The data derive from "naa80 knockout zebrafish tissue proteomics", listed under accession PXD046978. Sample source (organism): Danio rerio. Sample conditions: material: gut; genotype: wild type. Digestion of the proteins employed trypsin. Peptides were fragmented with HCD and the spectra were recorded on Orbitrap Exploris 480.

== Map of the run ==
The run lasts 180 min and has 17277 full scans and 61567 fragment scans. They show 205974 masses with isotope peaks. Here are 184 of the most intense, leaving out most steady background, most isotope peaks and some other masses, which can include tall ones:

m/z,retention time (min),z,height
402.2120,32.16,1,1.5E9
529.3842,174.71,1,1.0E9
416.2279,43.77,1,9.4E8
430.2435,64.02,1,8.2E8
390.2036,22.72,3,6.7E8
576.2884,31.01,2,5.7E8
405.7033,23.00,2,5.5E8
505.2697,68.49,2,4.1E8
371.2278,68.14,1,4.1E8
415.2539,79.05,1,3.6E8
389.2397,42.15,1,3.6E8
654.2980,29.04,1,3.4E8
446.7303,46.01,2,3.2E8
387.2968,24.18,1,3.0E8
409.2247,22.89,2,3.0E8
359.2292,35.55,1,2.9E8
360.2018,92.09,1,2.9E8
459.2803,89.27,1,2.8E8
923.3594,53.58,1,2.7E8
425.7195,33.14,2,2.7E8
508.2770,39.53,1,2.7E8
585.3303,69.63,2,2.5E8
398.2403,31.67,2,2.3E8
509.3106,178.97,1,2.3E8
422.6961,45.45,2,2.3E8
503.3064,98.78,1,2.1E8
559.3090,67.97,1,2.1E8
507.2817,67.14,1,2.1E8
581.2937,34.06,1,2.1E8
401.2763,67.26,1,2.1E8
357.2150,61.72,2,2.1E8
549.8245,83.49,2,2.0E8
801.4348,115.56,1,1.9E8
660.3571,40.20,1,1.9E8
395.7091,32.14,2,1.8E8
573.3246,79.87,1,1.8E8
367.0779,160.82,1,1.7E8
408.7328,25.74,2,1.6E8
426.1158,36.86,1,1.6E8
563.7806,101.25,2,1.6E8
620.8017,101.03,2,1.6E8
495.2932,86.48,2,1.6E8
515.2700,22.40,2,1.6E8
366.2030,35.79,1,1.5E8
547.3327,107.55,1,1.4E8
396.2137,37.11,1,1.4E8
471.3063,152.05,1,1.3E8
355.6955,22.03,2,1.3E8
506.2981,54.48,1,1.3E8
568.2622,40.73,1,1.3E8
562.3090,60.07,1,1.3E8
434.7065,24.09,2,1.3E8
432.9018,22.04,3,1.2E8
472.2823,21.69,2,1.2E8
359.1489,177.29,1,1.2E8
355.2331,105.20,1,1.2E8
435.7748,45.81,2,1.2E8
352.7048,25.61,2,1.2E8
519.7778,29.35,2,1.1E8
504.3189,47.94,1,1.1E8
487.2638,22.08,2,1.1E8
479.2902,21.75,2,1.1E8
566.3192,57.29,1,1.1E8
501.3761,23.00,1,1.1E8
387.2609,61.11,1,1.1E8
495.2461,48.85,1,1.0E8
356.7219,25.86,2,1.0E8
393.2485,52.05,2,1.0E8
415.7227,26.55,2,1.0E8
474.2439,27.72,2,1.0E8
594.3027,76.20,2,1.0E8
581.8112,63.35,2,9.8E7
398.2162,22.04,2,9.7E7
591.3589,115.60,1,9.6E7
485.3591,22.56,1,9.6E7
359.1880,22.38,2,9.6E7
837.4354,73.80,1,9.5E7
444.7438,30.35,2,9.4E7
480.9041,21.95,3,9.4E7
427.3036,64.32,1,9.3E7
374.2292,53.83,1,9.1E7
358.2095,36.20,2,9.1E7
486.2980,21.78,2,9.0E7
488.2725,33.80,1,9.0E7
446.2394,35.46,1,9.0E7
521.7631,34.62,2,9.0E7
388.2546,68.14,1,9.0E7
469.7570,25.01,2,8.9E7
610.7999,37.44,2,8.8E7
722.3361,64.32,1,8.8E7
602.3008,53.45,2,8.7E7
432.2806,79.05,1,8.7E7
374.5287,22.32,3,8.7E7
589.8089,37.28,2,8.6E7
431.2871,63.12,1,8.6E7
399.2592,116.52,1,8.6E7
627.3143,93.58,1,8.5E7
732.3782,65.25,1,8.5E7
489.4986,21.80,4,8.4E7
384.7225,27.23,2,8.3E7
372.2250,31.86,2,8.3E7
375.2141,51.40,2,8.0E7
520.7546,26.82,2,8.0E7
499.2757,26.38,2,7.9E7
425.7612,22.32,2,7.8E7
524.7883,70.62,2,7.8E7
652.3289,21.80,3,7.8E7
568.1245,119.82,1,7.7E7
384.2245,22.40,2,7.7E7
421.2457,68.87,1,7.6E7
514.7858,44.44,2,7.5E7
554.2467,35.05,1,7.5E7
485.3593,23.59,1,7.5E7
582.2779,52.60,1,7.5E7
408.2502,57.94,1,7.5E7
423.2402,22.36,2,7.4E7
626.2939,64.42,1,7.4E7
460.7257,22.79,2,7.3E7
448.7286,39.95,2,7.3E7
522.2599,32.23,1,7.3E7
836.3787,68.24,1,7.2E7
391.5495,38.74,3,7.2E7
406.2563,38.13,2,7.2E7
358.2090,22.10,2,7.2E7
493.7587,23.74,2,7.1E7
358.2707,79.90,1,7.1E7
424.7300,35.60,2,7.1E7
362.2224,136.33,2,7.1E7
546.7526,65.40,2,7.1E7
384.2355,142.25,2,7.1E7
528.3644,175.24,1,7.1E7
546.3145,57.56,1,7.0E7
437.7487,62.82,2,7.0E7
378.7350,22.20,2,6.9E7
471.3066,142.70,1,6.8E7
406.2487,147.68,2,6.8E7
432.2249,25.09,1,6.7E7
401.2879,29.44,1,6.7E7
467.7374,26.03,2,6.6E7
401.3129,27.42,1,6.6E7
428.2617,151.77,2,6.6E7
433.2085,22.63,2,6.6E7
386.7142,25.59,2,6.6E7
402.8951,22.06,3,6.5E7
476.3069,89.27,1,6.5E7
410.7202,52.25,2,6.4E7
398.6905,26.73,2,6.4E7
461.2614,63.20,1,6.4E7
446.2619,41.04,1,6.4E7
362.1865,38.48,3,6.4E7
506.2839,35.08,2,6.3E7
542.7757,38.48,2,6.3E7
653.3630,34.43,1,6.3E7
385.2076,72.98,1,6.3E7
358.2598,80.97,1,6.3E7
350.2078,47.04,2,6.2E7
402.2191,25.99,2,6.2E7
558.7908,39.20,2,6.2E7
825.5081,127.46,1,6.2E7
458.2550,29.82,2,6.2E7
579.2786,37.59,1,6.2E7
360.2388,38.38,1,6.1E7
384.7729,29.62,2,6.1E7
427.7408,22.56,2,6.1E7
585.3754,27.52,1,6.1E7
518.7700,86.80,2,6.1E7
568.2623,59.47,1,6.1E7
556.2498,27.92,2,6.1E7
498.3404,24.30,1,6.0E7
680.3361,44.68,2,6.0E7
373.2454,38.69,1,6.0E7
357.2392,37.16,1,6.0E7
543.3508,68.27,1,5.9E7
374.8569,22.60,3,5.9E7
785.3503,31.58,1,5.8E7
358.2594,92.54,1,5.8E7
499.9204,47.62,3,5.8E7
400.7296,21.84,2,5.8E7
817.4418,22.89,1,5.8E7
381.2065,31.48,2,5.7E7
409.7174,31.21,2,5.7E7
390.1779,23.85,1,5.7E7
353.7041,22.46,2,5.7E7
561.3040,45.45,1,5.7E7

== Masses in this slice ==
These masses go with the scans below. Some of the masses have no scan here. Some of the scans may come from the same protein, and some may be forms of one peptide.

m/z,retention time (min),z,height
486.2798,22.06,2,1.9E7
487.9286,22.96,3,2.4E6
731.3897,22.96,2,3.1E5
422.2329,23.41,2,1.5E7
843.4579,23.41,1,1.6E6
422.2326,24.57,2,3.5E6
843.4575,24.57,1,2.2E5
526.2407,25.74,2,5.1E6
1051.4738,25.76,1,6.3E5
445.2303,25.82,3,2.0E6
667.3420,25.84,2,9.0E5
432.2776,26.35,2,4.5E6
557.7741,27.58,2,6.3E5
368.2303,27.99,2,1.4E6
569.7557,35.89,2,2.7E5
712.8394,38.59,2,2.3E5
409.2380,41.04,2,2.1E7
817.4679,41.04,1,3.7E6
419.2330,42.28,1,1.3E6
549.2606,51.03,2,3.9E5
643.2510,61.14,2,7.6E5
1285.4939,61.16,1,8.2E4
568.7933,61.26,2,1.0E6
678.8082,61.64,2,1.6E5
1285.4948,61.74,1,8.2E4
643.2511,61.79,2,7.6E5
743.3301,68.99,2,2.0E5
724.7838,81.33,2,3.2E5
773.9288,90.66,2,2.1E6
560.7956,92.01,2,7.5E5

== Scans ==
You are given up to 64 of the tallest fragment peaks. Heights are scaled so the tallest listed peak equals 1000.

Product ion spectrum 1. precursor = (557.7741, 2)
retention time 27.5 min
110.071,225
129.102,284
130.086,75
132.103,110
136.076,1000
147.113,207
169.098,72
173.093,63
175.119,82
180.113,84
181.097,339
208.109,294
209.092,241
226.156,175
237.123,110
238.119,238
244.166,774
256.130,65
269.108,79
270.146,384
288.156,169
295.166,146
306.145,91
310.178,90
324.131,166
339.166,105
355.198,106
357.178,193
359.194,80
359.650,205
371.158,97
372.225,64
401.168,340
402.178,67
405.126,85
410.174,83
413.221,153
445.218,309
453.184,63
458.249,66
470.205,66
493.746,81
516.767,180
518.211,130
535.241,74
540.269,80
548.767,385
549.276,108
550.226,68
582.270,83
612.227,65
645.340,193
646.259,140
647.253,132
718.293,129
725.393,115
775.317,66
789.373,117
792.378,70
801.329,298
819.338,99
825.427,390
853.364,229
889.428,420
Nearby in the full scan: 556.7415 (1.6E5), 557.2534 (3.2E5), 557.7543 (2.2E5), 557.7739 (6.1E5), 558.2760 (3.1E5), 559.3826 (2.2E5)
Candidates, best first:
1. QPPM[Oxidation]C[Carbamidomethyl]LQPK, probability 0.99
Labelled peaks: {"y1": 147.11, "y2": 244.17, "y3": 372.23, "y5": 645.34, "y6": 792.38, "y7": 889.43, "y7²⁺": 445.22, "y8²⁺": 493.75, "b4": 470.21, "y1-H2O": 129.10, "y1-NH3": 130.09, "y2-H2O": 226.16, "y3-NH3": 355.20, "y7-CH4SO": 825.43, "y7-CH4SO²⁺": 413.22, "b2-H2O": 208.11, "b2-NH3": 209.09, "b3-NH3": 306.15, "b4-NH3": 453.18, "b5-H2O": 612.23, "b7-H2O": 853.36, "precursor-H2O²⁺": 548.77, "int(C[Carbamidomethyl]LQ)": 402.18, "int(PM[Oxidation]C[Carbamidomethyl])": 405.13, "int(PM[Oxidation]C[Carbamidomethyl]L)": 518.21}

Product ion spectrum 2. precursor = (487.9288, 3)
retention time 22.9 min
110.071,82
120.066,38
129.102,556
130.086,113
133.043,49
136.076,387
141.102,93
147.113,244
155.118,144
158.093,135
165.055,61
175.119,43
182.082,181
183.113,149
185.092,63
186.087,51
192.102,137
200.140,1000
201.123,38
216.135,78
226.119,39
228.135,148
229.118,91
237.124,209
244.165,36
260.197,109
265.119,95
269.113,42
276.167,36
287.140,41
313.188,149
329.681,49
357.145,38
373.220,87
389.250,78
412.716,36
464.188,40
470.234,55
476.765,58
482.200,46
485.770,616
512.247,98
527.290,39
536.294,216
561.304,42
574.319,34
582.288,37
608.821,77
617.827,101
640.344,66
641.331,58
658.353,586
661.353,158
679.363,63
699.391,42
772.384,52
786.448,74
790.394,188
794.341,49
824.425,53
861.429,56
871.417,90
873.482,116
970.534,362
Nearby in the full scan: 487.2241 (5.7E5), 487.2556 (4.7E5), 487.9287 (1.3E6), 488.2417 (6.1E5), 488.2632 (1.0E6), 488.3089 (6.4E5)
Candidates, best first:
1. NIYTPSKPGDNKK, probability 0.99
Labelled peaks: {"y1": 147.11, "y3": 389.25, "y5": 561.30, "y6": 658.35, "y6²⁺": 329.68, "y7": 786.45, "y8": 873.48, "y9": 970.53, "y9²⁺": 485.77, "y10²⁺": 536.29, "y11²⁺": 617.83, "b2": 228.14, "y1-H2O": 129.10, "y1-NH3": 130.09, "y6-H2O": 640.34, "y6-NH3": 641.33, "y9-H2O²⁺": 476.77, "y10-H2O²⁺": 527.29, "y11-H2O²⁺": 608.82, "a2": 200.14, "int(PS)": 185.09, "int(SK)": 216.14, "int(YT-CO)": 237.12, "int(YT)": 265.12, "int(PSK)": 313.19, "int(PGDNK)": 512.25, "int(PSKPGD)": 582.29, "Y immonium": 136.08}

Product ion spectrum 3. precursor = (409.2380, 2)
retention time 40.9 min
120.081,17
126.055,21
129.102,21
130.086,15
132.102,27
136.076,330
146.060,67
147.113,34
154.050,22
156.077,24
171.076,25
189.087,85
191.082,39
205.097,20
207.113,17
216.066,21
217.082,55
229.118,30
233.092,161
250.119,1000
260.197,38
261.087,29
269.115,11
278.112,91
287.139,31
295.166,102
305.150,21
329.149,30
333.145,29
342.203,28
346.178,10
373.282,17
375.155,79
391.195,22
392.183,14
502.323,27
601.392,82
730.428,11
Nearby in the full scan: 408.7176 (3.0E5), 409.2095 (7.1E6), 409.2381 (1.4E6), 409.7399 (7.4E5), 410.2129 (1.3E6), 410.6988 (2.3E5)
Candidates, best first:
1. SEVEILK, probability 0.90
Labelled peaks: {"y1": 147.11, "y2": 260.20, "y3": 373.28, "y4": 502.32, "y5": 601.39, "y6": 730.43, "b2": 217.08, "y1-H2O": 129.10, "y1-NH3": 130.09, "a2": 189.09}

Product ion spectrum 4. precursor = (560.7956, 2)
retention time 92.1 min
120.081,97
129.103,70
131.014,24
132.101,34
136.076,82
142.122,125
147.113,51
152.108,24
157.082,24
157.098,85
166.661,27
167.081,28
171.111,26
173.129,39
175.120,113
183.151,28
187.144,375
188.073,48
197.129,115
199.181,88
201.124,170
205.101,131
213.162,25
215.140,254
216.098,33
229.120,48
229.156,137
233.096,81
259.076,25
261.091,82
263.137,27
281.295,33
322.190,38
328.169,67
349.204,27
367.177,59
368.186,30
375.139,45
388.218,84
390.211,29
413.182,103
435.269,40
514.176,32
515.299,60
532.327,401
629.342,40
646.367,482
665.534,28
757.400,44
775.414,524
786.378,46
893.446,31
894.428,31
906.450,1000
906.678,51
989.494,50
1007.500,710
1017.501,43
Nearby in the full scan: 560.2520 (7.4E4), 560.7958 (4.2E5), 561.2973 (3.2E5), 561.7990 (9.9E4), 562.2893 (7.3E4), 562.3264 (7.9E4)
Candidates, best first:
1. ITMENPLFR, probability 0.99
Labelled peaks: {"y1": 175.12, "y2": 322.19, "y3": 435.27, "y4": 532.33, "y5": 646.37, "y6": 775.41, "y7": 906.45, "y8": 1007.50, "b2": 215.14, "y4-NH3": 515.30, "y5-NH3": 629.34, "y6-H2O": 757.40, "y8-H2O": 989.49, "b2-H2O": 197.13, "b3-H2O": 328.17, "a2": 187.14, "int(TM-CO)": 205.10, "int(TM)": 233.10, "int(ME)": 261.09, "F immonium": 120.08}

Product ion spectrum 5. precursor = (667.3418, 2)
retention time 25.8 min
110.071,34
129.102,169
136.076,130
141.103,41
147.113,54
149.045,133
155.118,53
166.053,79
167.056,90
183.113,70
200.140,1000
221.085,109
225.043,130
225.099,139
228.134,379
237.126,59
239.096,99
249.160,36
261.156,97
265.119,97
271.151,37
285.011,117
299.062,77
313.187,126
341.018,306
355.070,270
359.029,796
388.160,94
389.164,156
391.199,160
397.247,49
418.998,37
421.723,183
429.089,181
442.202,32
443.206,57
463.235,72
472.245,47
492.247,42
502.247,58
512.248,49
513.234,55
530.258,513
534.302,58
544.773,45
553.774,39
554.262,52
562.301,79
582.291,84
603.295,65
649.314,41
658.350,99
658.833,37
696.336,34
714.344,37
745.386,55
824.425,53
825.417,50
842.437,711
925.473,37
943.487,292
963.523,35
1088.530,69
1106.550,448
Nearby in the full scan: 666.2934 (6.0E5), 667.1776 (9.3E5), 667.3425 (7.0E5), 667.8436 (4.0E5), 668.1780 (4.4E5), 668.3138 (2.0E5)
Against scan 2, this peptide measures about 128.10 Da lighter. The peaks in common include scan 2's b2 and y1. Shifted by that mass: scan 2's y3 to 261.16 (y2 here), y6 to 530.26 (y5 here), y7 to 658.35 (y6 here), y8 to 745.39 (y7 here), y9 to 842.44 (y8 here).
Candidates, best first:
1. NIYTPSKPGDNK, probability 0.99
Labelled peaks: {"y1": 147.11, "y2": 261.16, "y5": 530.26, "y6": 658.35, "y7": 745.39, "y8": 842.44, "y8²⁺": 421.72, "y9": 943.49, "y9²⁺": 472.25, "y10": 1106.55, "y10²⁺": 553.77, "b2": 228.13, "b3": 391.20, "b4": 492.25, "y1-H2O": 129.10, "y5-H2O": 512.25, "y5-NH3": 513.23, "y8-H2O": 824.43, "y8-NH3": 825.42, "y9-H2O": 925.47, "y10-H2O": 1088.53, "y10-H2O²⁺": 544.77, "a2": 200.14, "precursor-NH3²⁺": 658.83, "int(YT-CO)": 237.13, "int(YT)": 265.12, "int(PSK)": 313.19, "int(PSKPGD)": 582.29, "Y immonium": 136.08}

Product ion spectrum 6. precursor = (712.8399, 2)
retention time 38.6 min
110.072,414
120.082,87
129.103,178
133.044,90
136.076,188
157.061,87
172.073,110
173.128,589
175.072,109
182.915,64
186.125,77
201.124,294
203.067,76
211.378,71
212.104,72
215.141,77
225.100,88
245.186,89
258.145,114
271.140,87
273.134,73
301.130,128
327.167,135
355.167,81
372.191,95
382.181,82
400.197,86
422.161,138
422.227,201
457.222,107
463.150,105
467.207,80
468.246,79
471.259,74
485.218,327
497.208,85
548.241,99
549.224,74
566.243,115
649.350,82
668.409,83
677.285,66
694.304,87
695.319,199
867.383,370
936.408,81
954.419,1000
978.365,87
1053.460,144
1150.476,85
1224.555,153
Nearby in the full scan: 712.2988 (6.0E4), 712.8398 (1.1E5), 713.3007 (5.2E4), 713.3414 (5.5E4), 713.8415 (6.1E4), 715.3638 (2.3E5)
Candidates, best first:
1. SLGNVSGC[Carbamidomethyl]DISSTK, probability 0.90
Labelled peaks: {"y4": 422.23, "y8": 867.38, "y9": 954.42, "y12": 1224.56, "b2": 201.12, "b3": 258.15, "b4": 372.19, "b5": 471.26, "y1-H2O": 129.10, "y9-H2O": 936.41, "b4-NH3": 355.17, "a2": 173.13, "int(SS-H2O)": 157.06, "int(GN)": 172.07, "int(SS)": 175.07, "int(GNV)": 271.14, "C(cam) immonium": 133.04}

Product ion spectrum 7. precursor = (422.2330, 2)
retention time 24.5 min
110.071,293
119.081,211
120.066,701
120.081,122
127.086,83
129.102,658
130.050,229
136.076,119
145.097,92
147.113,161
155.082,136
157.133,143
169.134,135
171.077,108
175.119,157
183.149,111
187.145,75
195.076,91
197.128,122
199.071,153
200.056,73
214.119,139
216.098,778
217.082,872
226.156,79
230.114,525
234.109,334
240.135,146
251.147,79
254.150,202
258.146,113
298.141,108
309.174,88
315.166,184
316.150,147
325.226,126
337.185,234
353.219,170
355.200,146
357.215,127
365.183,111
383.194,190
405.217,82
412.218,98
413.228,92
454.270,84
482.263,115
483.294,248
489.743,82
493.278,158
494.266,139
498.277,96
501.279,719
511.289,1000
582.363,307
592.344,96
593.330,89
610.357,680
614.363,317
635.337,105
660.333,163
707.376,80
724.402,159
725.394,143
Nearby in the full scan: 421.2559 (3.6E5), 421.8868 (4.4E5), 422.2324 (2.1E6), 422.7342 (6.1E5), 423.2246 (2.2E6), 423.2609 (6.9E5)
Candidates, best first:
1. KEGPVVNT, probability 0.99
Labelled peaks: {"y1": 120.07, "y2": 234.11, "b2": 258.15, "b3": 315.17, "b4": 412.22, "b5": 511.29, "b6": 610.36, "b7": 724.40, "y2-H2O": 216.10, "y2-NH3": 217.08, "y3-NH3": 316.15, "b2-H2O": 240.14, "b3-NH3": 298.14, "b5-H2O": 493.28, "b5-NH3": 494.27, "b6-H2O": 592.34, "b6-NH3": 593.33, "b7-NH3": 707.38, "a5": 483.29, "a6": 582.36, "precursor-H2O²⁺": 413.23, "int(GP-CO)": 127.09, "int(GP)": 155.08, "int(PV-CO)": 169.13, "int(PV)": 197.13, "int(VN)": 214.12, "int(GPV)": 254.15, "int(GPVV)": 353.22, "int(EGPV)": 383.19}

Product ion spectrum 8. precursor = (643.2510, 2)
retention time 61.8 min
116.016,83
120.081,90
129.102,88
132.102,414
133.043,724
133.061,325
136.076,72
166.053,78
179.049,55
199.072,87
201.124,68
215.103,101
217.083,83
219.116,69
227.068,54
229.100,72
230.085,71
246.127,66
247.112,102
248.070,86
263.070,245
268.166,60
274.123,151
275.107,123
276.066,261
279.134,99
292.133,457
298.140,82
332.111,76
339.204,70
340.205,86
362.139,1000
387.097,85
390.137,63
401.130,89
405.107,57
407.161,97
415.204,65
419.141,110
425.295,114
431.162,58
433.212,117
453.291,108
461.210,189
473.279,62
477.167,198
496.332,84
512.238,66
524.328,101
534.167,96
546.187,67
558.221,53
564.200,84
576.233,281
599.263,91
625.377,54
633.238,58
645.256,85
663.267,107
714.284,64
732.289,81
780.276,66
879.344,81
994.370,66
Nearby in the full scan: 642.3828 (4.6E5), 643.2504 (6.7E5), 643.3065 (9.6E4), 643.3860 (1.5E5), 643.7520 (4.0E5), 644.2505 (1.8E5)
Candidates, best first:
1. VDM[Oxidation]VDSSEDC[Carbamidomethyl]L, probability 0.99
Labelled peaks: {"y1": 132.10, "y2": 292.13, "y3": 407.16, "b2": 215.10, "b3": 362.14, "b4": 461.21, "b5": 576.23, "b6": 663.27, "b8": 879.34, "b9": 994.37, "y2-H2O": 274.12, "b3-CH4SO": 298.14, "b5-CH4SO": 512.24, "b5-H2O": 558.22, "b6-H2O": 645.26, "b7-H2O": 732.29, "a4": 433.21, "int(SED)": 332.11, "int(EDC[Carbamidomethyl]-H2O)": 387.10, "int(EDC[Carbamidomethyl])": 405.11, "int(DSSE)": 419.14, "int(DM[Oxidation]VD)": 477.17, "C(cam) immonium": 133.04}

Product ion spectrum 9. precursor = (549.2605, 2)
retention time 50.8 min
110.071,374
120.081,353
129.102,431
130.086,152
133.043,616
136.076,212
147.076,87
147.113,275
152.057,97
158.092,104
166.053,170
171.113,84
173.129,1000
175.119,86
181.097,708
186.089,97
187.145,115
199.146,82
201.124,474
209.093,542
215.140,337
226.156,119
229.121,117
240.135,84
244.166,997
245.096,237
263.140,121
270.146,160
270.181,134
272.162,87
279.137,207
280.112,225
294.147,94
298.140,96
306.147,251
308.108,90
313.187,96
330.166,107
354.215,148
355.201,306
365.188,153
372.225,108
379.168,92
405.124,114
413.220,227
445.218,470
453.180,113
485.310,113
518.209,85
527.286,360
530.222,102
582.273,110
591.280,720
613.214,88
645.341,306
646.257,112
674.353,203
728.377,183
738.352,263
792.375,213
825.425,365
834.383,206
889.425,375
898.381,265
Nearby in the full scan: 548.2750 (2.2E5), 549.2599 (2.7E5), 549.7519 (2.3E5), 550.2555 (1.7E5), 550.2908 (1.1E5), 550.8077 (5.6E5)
Relative to scan 1, this peptide measures about 17.03 Da lighter. Recurring here: that scan's y1, y2, y3, y5, y6, y7 and y7²⁺. Moved by the same mass: scan 1's b4 to 453.18.
Candidates, best first:
1. [Gln->pyro-Glu]-QPPM[Oxidation]C[Carbamidomethyl]LQPK, probability 0.99
Labelled peaks: {"y1": 147.11, "y2": 244.17, "y3": 372.23, "y4": 485.31, "y5": 645.34, "y6": 792.38, "y7": 889.43, "y7²⁺": 445.22, "b2": 209.09, "b3": 306.15, "b4": 453.18, "b5": 613.21, "y1-H2O": 129.10, "y1-NH3": 130.09, "y2-H2O": 226.16, "y3-H2O": 354.22, "y3-NH3": 355.20, "y6-CH4SO": 728.38, "y7-CH4SO²⁺": 413.22, "a2": 181.10, "int(PM[Oxidation]C[Carbamidomethyl])": 405.12, "int(PM[Oxidation]C[Carbamidomethyl]L)": 518.21, "C(cam) immonium": 133.04}

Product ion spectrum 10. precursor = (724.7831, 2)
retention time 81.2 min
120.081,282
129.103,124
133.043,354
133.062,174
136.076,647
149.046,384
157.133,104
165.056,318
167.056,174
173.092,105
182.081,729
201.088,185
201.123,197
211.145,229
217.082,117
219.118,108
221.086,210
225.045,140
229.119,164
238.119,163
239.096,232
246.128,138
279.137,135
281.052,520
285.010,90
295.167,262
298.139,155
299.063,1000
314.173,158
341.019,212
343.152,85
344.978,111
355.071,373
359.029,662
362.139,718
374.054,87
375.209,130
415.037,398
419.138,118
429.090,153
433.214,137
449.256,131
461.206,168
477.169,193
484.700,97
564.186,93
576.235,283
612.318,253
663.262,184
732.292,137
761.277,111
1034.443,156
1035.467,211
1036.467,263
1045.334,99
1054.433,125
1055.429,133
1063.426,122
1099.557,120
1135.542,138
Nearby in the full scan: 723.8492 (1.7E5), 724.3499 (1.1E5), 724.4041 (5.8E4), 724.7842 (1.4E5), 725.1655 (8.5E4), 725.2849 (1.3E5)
Compared with scan 8, this peptide measures about 163.06 Da heavier. Shared peaks include scan 8's b3, b4, b5 and b6. Moved by the same mass: that scan's y1 to 295.17 (y2 here).
Candidates, best first:
1. VDM[Oxidation]VDSSEDC[Carbamidomethyl]LY, probability 0.99
Labelled peaks: {"y1": 182.08, "y2": 295.17, "b3": 362.14, "b4": 461.21, "b5": 576.24, "b6": 663.26, "b3-CH4SO": 298.14, "b7-H2O": 732.29, "a4": 433.21, "int(DSSE)": 419.14, "int(DM[Oxidation]VD)": 477.17, "C(cam) immonium": 133.04, "Y immonium": 136.08}

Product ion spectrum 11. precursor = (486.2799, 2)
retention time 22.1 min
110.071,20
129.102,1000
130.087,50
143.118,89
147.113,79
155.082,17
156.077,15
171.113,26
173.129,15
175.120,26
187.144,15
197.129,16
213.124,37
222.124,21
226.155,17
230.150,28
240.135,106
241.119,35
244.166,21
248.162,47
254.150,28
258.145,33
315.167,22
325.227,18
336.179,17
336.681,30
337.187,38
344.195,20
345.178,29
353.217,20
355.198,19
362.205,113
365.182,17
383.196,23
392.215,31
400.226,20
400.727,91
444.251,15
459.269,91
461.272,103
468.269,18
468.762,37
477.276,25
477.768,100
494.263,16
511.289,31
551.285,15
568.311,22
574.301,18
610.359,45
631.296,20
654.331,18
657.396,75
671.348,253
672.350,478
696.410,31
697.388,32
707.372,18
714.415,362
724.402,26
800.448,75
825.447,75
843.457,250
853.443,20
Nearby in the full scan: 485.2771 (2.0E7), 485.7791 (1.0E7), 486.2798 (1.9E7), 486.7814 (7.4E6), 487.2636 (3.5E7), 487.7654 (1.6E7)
Against scan 7, the neutral mass is about 128.09 Da heavier. Recurring here: scan 7's b2, b3, b5, b6 and b7. Shifted by that mass: scan 7's y1 to 248.16 (y2 here), y2 to 362.21 (y3 here).
Candidates, best first:
1. KEGPVVNTK, probability 0.99
Labelled peaks: {"y1": 147.11, "y2": 248.16, "y3": 362.21, "y4": 461.27, "y6": 657.40, "y7": 714.42, "y8": 843.46, "b2": 258.15, "b3": 315.17, "b5": 511.29, "b6": 610.36, "b7": 724.40, "b8": 825.45, "y1-H2O": 129.10, "y1-NH3": 130.09, "y3-H2O": 344.20, "y3-NH3": 345.18, "y7-H2O": 696.41, "y7-NH3": 697.39, "b2-H2O": 240.14, "b2-NH3": 241.12, "b5-NH3": 494.26, "b7-NH3": 707.37, "a2": 230.15, "precursor-H2O²⁺": 477.28, "precursor-NH3²⁺": 477.77, "int(GPV)": 254.15, "int(GPVV)": 353.22, "int(EGPV)": 383.20}

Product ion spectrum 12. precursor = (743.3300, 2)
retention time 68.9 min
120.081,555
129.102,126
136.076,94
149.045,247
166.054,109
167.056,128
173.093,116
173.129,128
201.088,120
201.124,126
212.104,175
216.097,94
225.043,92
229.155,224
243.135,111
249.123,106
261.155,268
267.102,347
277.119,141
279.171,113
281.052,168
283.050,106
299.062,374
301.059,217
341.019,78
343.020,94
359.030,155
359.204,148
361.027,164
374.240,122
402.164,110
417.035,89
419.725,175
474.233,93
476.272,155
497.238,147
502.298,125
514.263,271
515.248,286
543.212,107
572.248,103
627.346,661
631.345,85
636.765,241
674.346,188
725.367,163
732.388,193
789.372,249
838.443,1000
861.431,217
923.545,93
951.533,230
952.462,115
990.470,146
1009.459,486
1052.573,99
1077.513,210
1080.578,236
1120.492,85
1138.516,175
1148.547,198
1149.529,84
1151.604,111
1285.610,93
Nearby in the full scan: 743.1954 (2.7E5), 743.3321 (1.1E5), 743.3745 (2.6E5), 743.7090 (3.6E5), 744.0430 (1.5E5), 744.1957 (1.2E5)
Candidates, best first:
1. EAFEGYDSIDSPR, probability 0.99
Labelled peaks: {"y3": 359.20, "y4": 474.23, "y6": 674.35, "y7": 789.37, "y9": 1009.46, "y10": 1138.52, "b2": 201.09, "y10-H2O": 1120.49, "a2": 173.09, "F immonium": 120.08, "Y immonium": 136.08}

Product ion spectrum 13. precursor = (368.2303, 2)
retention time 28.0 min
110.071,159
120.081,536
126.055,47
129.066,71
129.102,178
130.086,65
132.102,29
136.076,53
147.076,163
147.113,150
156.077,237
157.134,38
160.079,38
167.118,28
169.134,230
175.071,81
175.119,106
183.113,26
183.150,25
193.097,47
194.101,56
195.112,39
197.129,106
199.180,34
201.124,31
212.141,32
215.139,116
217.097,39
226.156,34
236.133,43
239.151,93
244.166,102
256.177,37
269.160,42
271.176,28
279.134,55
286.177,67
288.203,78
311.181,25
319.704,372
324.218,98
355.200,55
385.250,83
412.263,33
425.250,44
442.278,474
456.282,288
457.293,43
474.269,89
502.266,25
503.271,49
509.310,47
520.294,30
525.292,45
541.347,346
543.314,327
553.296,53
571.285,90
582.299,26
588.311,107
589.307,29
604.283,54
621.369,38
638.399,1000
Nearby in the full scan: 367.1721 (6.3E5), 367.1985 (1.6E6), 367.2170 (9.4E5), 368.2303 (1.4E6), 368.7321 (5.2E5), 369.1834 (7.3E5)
Candidates, best first:
1. PPVGPLR, probability 0.99
Labelled peaks: {"y1": 175.12, "y2": 288.20, "y4": 442.28, "y5": 541.35, "y5²⁺": 271.18, "y6": 638.40, "y6²⁺": 319.70, "b2": 195.11, "y4-NH3": 425.25, "y6-NH3": 621.37, "a2": 167.12}

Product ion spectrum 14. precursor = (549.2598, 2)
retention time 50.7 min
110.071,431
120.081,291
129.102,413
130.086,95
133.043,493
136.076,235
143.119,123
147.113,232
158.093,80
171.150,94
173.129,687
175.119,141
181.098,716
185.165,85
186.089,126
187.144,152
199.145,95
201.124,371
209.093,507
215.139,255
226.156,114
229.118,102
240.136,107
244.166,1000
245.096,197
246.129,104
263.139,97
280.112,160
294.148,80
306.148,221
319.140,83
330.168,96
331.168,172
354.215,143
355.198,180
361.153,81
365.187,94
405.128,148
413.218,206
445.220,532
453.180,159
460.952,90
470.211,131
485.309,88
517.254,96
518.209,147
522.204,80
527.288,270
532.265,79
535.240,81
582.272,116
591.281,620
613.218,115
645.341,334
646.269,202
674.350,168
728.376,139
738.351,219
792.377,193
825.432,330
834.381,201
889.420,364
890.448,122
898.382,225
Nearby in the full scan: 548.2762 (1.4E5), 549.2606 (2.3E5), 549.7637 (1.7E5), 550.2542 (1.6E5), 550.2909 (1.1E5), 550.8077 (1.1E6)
Same precursor as scan 9 and at about the same time. Recurring here: that scan's b5, y1, y2, y4, y5, y6, y7 and y7²⁺.
Candidates, best first:
1. [Gln->pyro-Glu]-QPPM[Oxidation]C[Carbamidomethyl]LQPK, probability 0.99
Labelled peaks: {"y1": 147.11, "y2": 244.17, "y4": 485.31, "y5": 645.34, "y6": 792.38, "y7": 889.42, "y7²⁺": 445.22, "b2": 209.09, "b3": 306.15, "b4": 453.18, "b5": 613.22, "y1-H2O": 129.10, "y1-NH3": 130.09, "y2-H2O": 226.16, "y3-H2O": 354.22, "y3-NH3": 355.20, "y6-CH4SO": 728.38, "y7-CH4SO": 825.43, "y7-CH4SO²⁺": 413.22, "a2": 181.10, "int(PM[Oxidation]C[Carbamidomethyl])": 405.13, "int(PM[Oxidation]C[Carbamidomethyl]L)": 518.21, "int(PM[Oxidation]C[Carbamidomethyl]LQ)": 646.27, "C(cam) immonium": 133.04}

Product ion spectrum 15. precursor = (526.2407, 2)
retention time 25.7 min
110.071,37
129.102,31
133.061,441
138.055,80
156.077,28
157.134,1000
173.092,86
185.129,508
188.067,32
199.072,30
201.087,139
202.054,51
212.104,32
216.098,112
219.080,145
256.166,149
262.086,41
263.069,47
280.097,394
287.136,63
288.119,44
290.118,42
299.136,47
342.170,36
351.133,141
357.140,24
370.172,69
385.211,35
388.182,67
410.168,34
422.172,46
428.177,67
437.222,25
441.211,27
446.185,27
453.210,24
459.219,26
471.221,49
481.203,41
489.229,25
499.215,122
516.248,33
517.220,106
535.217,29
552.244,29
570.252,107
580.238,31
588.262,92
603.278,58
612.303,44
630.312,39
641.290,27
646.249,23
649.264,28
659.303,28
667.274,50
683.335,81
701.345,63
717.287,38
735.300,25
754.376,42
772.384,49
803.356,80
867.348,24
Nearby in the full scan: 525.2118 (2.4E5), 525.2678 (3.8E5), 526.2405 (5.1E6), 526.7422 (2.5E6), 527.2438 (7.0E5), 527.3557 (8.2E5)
Candidates, best first:
1. AIAESGTAAM[Oxidation]N, probability 0.99
Labelled peaks: {"y1": 133.06, "y2": 280.10, "y3": 351.13, "y4": 422.17, "y6": 580.24, "y7": 667.27, "y9": 867.35, "b2": 185.13, "b3": 256.17, "b4": 385.21, "b7": 630.31, "b8": 701.35, "b9": 772.38, "y2-CH4SO": 216.10, "y2-H2O": 262.09, "y2-NH3": 263.07, "y3-CH4SO": 287.14, "y5-CH4SO": 459.22, "y7-CH4SO": 603.28, "y7-H2O": 649.26, "y9-CH4SO": 803.36, "b7-H2O": 612.30, "b8-H2O": 683.34, "b9-H2O": 754.38, "a2": 157.13, "int(TA)": 173.09, "int(AE)": 201.09, "int(AM[Oxidation])": 219.08, "int(AES)": 288.12, "int(AAM[Oxidation])": 290.12}

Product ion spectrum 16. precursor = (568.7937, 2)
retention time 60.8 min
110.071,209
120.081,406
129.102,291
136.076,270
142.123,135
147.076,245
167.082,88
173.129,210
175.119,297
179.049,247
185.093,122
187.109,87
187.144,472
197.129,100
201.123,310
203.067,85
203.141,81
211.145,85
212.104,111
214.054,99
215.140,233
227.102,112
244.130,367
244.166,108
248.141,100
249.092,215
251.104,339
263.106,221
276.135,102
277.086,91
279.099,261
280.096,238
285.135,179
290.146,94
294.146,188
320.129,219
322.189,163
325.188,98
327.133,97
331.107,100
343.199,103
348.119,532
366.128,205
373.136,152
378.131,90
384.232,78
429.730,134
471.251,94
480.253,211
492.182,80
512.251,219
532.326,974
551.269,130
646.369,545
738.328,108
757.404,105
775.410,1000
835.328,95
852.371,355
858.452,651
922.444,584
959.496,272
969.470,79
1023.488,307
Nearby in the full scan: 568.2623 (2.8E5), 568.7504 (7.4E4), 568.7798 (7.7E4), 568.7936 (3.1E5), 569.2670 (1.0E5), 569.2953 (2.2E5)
Against scan 4, the neutral mass is about 16.00 Da heavier. The peaks in common include scan 4's b2, y1, y2, y4, y5 and y6. Moved by the same mass: scan 4's y7 to 922.44, y8 to 1023.49.
Candidates, best first:
1. ITM[Oxidation]ENPLFR, probability 0.99
Labelled peaks: {"y1": 175.12, "y2": 322.19, "y4": 532.33, "y5": 646.37, "y6": 775.41, "y7": 922.44, "y8": 1023.49, "y8²⁺": 512.25, "b2": 215.14, "y6-H2O": 757.40, "y7-CH4SO": 858.45, "y8-CH4SO": 959.50, "y8-CH4SO²⁺": 480.25, "b2-H2O": 197.13, "a2": 187.14, "int(NPL)": 325.19, "int(TM[Oxidation]E)": 378.13, "F immonium": 120.08}

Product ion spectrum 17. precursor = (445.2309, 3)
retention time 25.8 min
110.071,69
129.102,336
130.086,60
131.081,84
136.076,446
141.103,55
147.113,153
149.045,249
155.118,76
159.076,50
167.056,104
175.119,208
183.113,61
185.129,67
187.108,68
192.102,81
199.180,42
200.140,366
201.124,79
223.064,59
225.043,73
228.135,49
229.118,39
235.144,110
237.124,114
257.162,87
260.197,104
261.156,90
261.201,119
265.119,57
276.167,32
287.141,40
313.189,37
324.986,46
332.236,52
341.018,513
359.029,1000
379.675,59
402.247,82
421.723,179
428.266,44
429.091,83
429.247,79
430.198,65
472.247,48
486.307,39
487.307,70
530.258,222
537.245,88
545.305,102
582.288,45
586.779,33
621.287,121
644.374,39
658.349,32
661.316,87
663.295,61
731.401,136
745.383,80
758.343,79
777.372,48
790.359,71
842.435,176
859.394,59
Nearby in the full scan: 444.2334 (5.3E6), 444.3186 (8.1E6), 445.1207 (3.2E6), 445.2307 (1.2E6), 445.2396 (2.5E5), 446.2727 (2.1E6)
Same neutral mass as scan 5, at another charge and at about the same time. Shared peaks include scan 5's y1, y2, y5, y6, y7, y8, y8²⁺ and y9²⁺.
Candidates, best first:
1. NIYTPSKPGDNK, probability 0.99
Labelled peaks: {"y1": 147.11, "y2": 261.16, "y2²⁺": 131.08, "y5": 530.26, "y6": 658.35, "y7": 745.38, "y8": 842.44, "y8²⁺": 421.72, "y9²⁺": 472.25, "b2": 228.14, "y1-H2O": 129.10, "y1-NH3": 130.09, "a2": 200.14, "int(PSK)": 313.19, "int(PSKPGD)": 582.29, "Y immonium": 136.08}

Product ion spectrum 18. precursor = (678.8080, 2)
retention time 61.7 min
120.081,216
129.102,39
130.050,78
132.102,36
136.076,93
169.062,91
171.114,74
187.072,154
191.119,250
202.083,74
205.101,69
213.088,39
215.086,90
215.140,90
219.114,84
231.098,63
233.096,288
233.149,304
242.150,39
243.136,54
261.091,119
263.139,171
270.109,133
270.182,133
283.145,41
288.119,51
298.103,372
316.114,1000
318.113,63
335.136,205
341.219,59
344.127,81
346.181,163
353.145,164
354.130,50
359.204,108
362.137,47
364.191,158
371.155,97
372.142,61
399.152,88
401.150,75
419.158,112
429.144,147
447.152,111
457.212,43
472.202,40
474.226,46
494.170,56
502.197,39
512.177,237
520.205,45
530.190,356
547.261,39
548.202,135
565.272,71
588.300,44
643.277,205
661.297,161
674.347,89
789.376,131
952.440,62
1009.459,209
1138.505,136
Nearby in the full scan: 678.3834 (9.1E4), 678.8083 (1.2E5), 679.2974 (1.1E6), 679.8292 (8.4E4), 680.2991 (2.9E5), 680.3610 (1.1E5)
Compared with scan 12, this peptide measures about 129.04 Da lighter. Shared peaks include scan 12's y3, y4, y6, y7, y9 and y10.
Candidates, best first:
1. AFEGYDSIDSPR, probability 0.98
Labelled peaks: {"y3": 359.20, "y4": 474.23, "y6": 674.35, "y7": 789.38, "y8": 952.44, "y9": 1009.46, "y10": 1138.51, "b2": 219.11, "a2": 191.12, "F immonium": 120.08, "Y immonium": 136.08}

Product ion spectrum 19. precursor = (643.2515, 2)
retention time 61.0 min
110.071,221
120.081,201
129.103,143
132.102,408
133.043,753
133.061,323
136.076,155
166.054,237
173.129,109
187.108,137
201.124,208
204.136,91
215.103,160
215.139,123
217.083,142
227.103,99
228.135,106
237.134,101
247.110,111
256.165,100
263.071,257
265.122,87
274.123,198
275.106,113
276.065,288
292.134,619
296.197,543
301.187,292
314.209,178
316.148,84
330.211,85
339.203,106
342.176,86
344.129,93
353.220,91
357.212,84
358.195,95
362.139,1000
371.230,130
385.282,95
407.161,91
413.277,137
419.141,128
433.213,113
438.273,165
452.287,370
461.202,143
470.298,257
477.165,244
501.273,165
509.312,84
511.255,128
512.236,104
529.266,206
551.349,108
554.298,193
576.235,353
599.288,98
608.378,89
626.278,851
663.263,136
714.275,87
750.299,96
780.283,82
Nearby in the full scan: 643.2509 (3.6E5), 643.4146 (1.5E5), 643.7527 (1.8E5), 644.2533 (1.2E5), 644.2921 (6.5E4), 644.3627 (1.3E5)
Same precursor as scan 8. The peaks in common include scan 8's b2, b3, b4, b5, b6, y1, y2 and y3.
Candidates, best first:
1. VDM[Oxidation]VDSSEDC[Carbamidomethyl]L, probability 0.99
Labelled peaks: {"y1": 132.10, "y2": 292.13, "y3": 407.16, "b2": 215.10, "b3": 362.14, "b4": 461.20, "b5": 576.24, "b6": 663.26, "b7": 750.30, "y2-H2O": 274.12, "b3-H2O": 344.13, "b5-CH4SO": 512.24, "a2": 187.11, "a4": 433.21, "int(DSSE)": 419.14, "int(DM[Oxidation]VD)": 477.17, "C(cam) immonium": 133.04}

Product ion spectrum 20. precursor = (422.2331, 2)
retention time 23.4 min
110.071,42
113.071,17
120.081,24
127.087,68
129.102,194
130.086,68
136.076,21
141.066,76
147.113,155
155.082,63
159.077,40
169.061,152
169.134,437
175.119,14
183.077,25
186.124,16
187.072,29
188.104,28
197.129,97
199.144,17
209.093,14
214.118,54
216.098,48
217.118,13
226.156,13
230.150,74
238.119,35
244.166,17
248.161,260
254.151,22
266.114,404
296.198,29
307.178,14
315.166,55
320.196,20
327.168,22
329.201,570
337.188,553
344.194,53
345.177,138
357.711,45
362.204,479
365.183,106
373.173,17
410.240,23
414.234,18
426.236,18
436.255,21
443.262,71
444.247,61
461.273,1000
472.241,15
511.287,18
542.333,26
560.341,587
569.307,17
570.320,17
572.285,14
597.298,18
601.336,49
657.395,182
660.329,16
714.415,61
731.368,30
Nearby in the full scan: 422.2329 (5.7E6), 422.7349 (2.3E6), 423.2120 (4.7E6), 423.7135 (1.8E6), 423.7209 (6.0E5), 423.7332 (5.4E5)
Against scan 11, the neutral mass is about 128.09 Da lighter. The peaks in common include scan 11's y1, y2, y3, y4, y6 and y7. Shifted by that mass: that scan's b3 to 187.07 (b2 here).
Candidates, best first:
1. EGPVVNTK, probability 0.99
Labelled peaks: {"y1": 147.11, "y2": 248.16, "y3": 362.20, "y4": 461.27, "y5": 560.34, "y6": 657.40, "y6²⁺": 329.20, "y7": 714.42, "y7²⁺": 357.71, "b2": 187.07, "y1-H2O": 129.10, "y1-NH3": 130.09, "y2-H2O": 230.15, "y3-H2O": 344.19, "y3-NH3": 345.18, "y4-H2O": 443.26, "y4-NH3": 444.25, "y5-H2O": 542.33, "y6-H2O²⁺": 320.20, "b2-H2O": 169.06, "b3-H2O": 266.11, "b4-H2O": 365.18, "a2": 159.08, "int(GP-CO)": 127.09, "int(GP)": 155.08, "int(PV-CO)": 169.13, "int(VN-CO)": 186.12, "int(NT-CO)": 188.10, "int(PV)": 197.13, "int(VV)": 199.14, "int(VN)": 214.12, "int(NT)": 216.10, "int(GPV)": 254.15, "int(PVV)": 296.20, "int(VNT)": 315.17, "int(PVVN)": 410.24, "int(VVNT)": 414.23, "int(PVVNT)": 511.29}

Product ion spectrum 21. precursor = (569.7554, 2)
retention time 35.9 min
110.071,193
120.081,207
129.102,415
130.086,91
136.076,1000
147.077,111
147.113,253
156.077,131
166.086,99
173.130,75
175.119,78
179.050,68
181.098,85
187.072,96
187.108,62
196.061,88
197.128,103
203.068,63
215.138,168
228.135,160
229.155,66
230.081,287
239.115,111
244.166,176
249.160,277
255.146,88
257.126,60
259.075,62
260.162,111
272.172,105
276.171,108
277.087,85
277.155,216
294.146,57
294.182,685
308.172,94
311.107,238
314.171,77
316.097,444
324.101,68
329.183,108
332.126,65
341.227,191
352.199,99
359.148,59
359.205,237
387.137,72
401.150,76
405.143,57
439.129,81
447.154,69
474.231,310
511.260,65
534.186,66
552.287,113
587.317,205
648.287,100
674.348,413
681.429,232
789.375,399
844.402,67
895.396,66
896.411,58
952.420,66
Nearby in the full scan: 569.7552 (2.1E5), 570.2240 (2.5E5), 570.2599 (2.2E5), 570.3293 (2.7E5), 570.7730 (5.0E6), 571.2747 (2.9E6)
Relative to scan 18, the neutral mass is about 218.11 Da lighter. Shared peaks include that scan's y3, y4, y6 and y7.
Candidates, best first:
1. EGYDSIDSPR, probability 0.99
Labelled peaks: {"y1": 175.12, "y2": 272.17, "y3": 359.21, "y4": 474.23, "y5": 587.32, "y6": 674.35, "y7": 789.38, "b2": 187.07, "y2-NH3": 255.15, "b3-H2O": 332.13, "b4-H2O": 447.15, "b5-H2O": 534.19, "Y immonium": 136.08}

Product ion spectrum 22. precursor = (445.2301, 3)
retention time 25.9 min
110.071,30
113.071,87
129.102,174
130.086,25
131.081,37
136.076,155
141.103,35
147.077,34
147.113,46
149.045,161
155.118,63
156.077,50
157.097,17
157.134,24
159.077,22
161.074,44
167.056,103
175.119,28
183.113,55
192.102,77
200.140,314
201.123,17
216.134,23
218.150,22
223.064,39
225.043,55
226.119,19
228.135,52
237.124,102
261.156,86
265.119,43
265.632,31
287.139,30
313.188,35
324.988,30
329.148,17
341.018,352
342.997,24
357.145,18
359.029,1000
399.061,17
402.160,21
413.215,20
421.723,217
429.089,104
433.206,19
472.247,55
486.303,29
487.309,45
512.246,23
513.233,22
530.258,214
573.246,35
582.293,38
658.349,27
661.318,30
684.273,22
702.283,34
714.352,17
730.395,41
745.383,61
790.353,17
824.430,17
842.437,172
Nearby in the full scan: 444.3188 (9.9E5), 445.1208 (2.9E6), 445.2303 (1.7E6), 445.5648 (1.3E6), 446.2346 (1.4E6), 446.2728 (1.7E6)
The same neutral mass as scan 5, in a different charge state and at about the same time. Recurring here: that scan's y1, y2, y5, y6, y7, y8, y8²⁺ and y9²⁺.
Candidates, best first:
1. NIYTPSKPGDNK, probability 0.99
Labelled peaks: {"y1": 147.11, "y2": 261.16, "y2²⁺": 131.08, "y4": 433.21, "y5": 530.26, "y5²⁺": 265.63, "y6": 658.35, "y7": 745.38, "y8": 842.44, "y8²⁺": 421.72, "y9²⁺": 472.25, "b2": 228.14, "y1-H2O": 129.10, "y1-NH3": 130.09, "y5-H2O": 512.25, "y5-NH3": 513.23, "y8-H2O": 824.43, "a2": 200.14, "int(PSK)": 313.19, "int(PSKPGD)": 582.29, "Y immonium": 136.08}

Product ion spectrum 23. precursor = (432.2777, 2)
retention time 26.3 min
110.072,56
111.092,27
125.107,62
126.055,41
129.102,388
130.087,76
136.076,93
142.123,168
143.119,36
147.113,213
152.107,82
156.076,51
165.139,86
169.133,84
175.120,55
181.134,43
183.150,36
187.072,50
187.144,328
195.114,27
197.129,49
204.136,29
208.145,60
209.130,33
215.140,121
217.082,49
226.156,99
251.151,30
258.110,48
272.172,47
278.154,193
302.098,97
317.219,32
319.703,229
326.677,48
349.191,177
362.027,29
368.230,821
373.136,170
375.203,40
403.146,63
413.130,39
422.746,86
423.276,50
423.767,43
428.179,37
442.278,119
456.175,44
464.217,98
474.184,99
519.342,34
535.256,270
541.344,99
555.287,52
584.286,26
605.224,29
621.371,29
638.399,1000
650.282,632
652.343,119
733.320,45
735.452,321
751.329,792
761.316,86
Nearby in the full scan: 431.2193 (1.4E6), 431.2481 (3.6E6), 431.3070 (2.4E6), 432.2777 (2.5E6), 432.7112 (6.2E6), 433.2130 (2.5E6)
Against scan 13, this peptide measures about 128.09 Da heavier. Recurring here: that scan's y1, y4, y5, y6 and y6²⁺.
Candidates, best first:
1. KPPVGPLR, probability 0.99
Labelled peaks: {"y1": 175.12, "y4": 442.28, "y5": 541.34, "y6": 638.40, "y6²⁺": 319.70, "y7": 735.45, "y7²⁺": 368.23, "b2": 226.16, "y6-NH3": 621.37, "b2-H2O": 208.15, "b2-NH3": 209.13, "precursor-H2O²⁺": 423.28, "precursor-NH3²⁺": 423.77}

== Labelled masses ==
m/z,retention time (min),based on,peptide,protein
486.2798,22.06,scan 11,KEGPVVNTK,ces2b
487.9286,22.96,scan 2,NIYTPSKPGDNKK,ces2b
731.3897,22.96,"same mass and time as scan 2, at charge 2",NIYTPSKPGDNKK,ces2b
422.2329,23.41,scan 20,EGPVVNTK,ces2b
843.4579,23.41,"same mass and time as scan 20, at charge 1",EGPVVNTK,ces2b
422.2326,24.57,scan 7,KEGPVVNT,ces2b
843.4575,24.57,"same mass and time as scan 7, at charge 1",KEGPVVNT,ces2b
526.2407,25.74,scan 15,AIAESGTAAM[Oxidation]N,ces2b
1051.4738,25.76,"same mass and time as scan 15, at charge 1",AIAESGTAAM[Oxidation]N,ces2b
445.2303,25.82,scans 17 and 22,NIYTPSKPGDNK,ces2b
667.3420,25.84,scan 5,NIYTPSKPGDNK,ces2b
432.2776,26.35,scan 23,KPPVGPLR,ces2b
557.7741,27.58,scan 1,QPPM[Oxidation]C[Carbamidomethyl]LQPK,ces2b
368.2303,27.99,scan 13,PPVGPLR,ces2b
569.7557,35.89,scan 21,EGYDSIDSPR,psmd11a (or a close relative)
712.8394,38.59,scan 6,SLGNVSGC[Carbamidomethyl]DISSTK,ces2b
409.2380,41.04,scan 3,SEVEILK,ces2b
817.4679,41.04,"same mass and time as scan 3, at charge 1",SEVEILK,ces2b
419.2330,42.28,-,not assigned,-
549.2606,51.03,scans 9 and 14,[Gln->pyro-Glu]-QPPM[Oxidation]C[Carbamidomethyl]LQPK,ces2b
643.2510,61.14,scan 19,VDM[Oxidation]VDSSEDC[Carbamidomethyl]L,ces2b
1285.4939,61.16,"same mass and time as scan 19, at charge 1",VDM[Oxidation]VDSSEDC[Carbamidomethyl]L,ces2b
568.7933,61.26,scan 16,ITM[Oxidation]ENPLFR,ces2b
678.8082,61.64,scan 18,AFEGYDSIDSPR,psmd11a (or a close relative)
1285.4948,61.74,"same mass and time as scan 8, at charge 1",VDM[Oxidation]VDSSEDC[Carbamidomethyl]L,ces2b
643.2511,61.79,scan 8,VDM[Oxidation]VDSSEDC[Carbamidomethyl]L,ces2b
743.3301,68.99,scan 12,EAFEGYDSIDSPR,psmd11a (or a close relative)
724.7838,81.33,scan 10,VDM[Oxidation]VDSSEDC[Carbamidomethyl]LY,ces2b
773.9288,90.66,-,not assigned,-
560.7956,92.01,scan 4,ITMENPLFR,ces2b

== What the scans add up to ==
- Scans 1, 2, 3, 4, 5, 6, 7, 8, 9, 10, 11, 13, 14, 15, 16, 17, 19, 20, 22 and 23: 14 peptides of Uncharacterized protein ces2b (ces2b, A0A8M9PZ17). These scans cover residues 62-69, 110-121, 292-307, 552-560, 614-622, 649-661, 772-782 and 795-808 of its 1611 residues.
- Scans 12, 18 and 21: 3 peptides of 26S proteasome non-ATPase regulatory subunit 11A (psmd11a, F6P3G4). These scans cover residues 233-245 of its 421 residues. Each could also come from a close relative.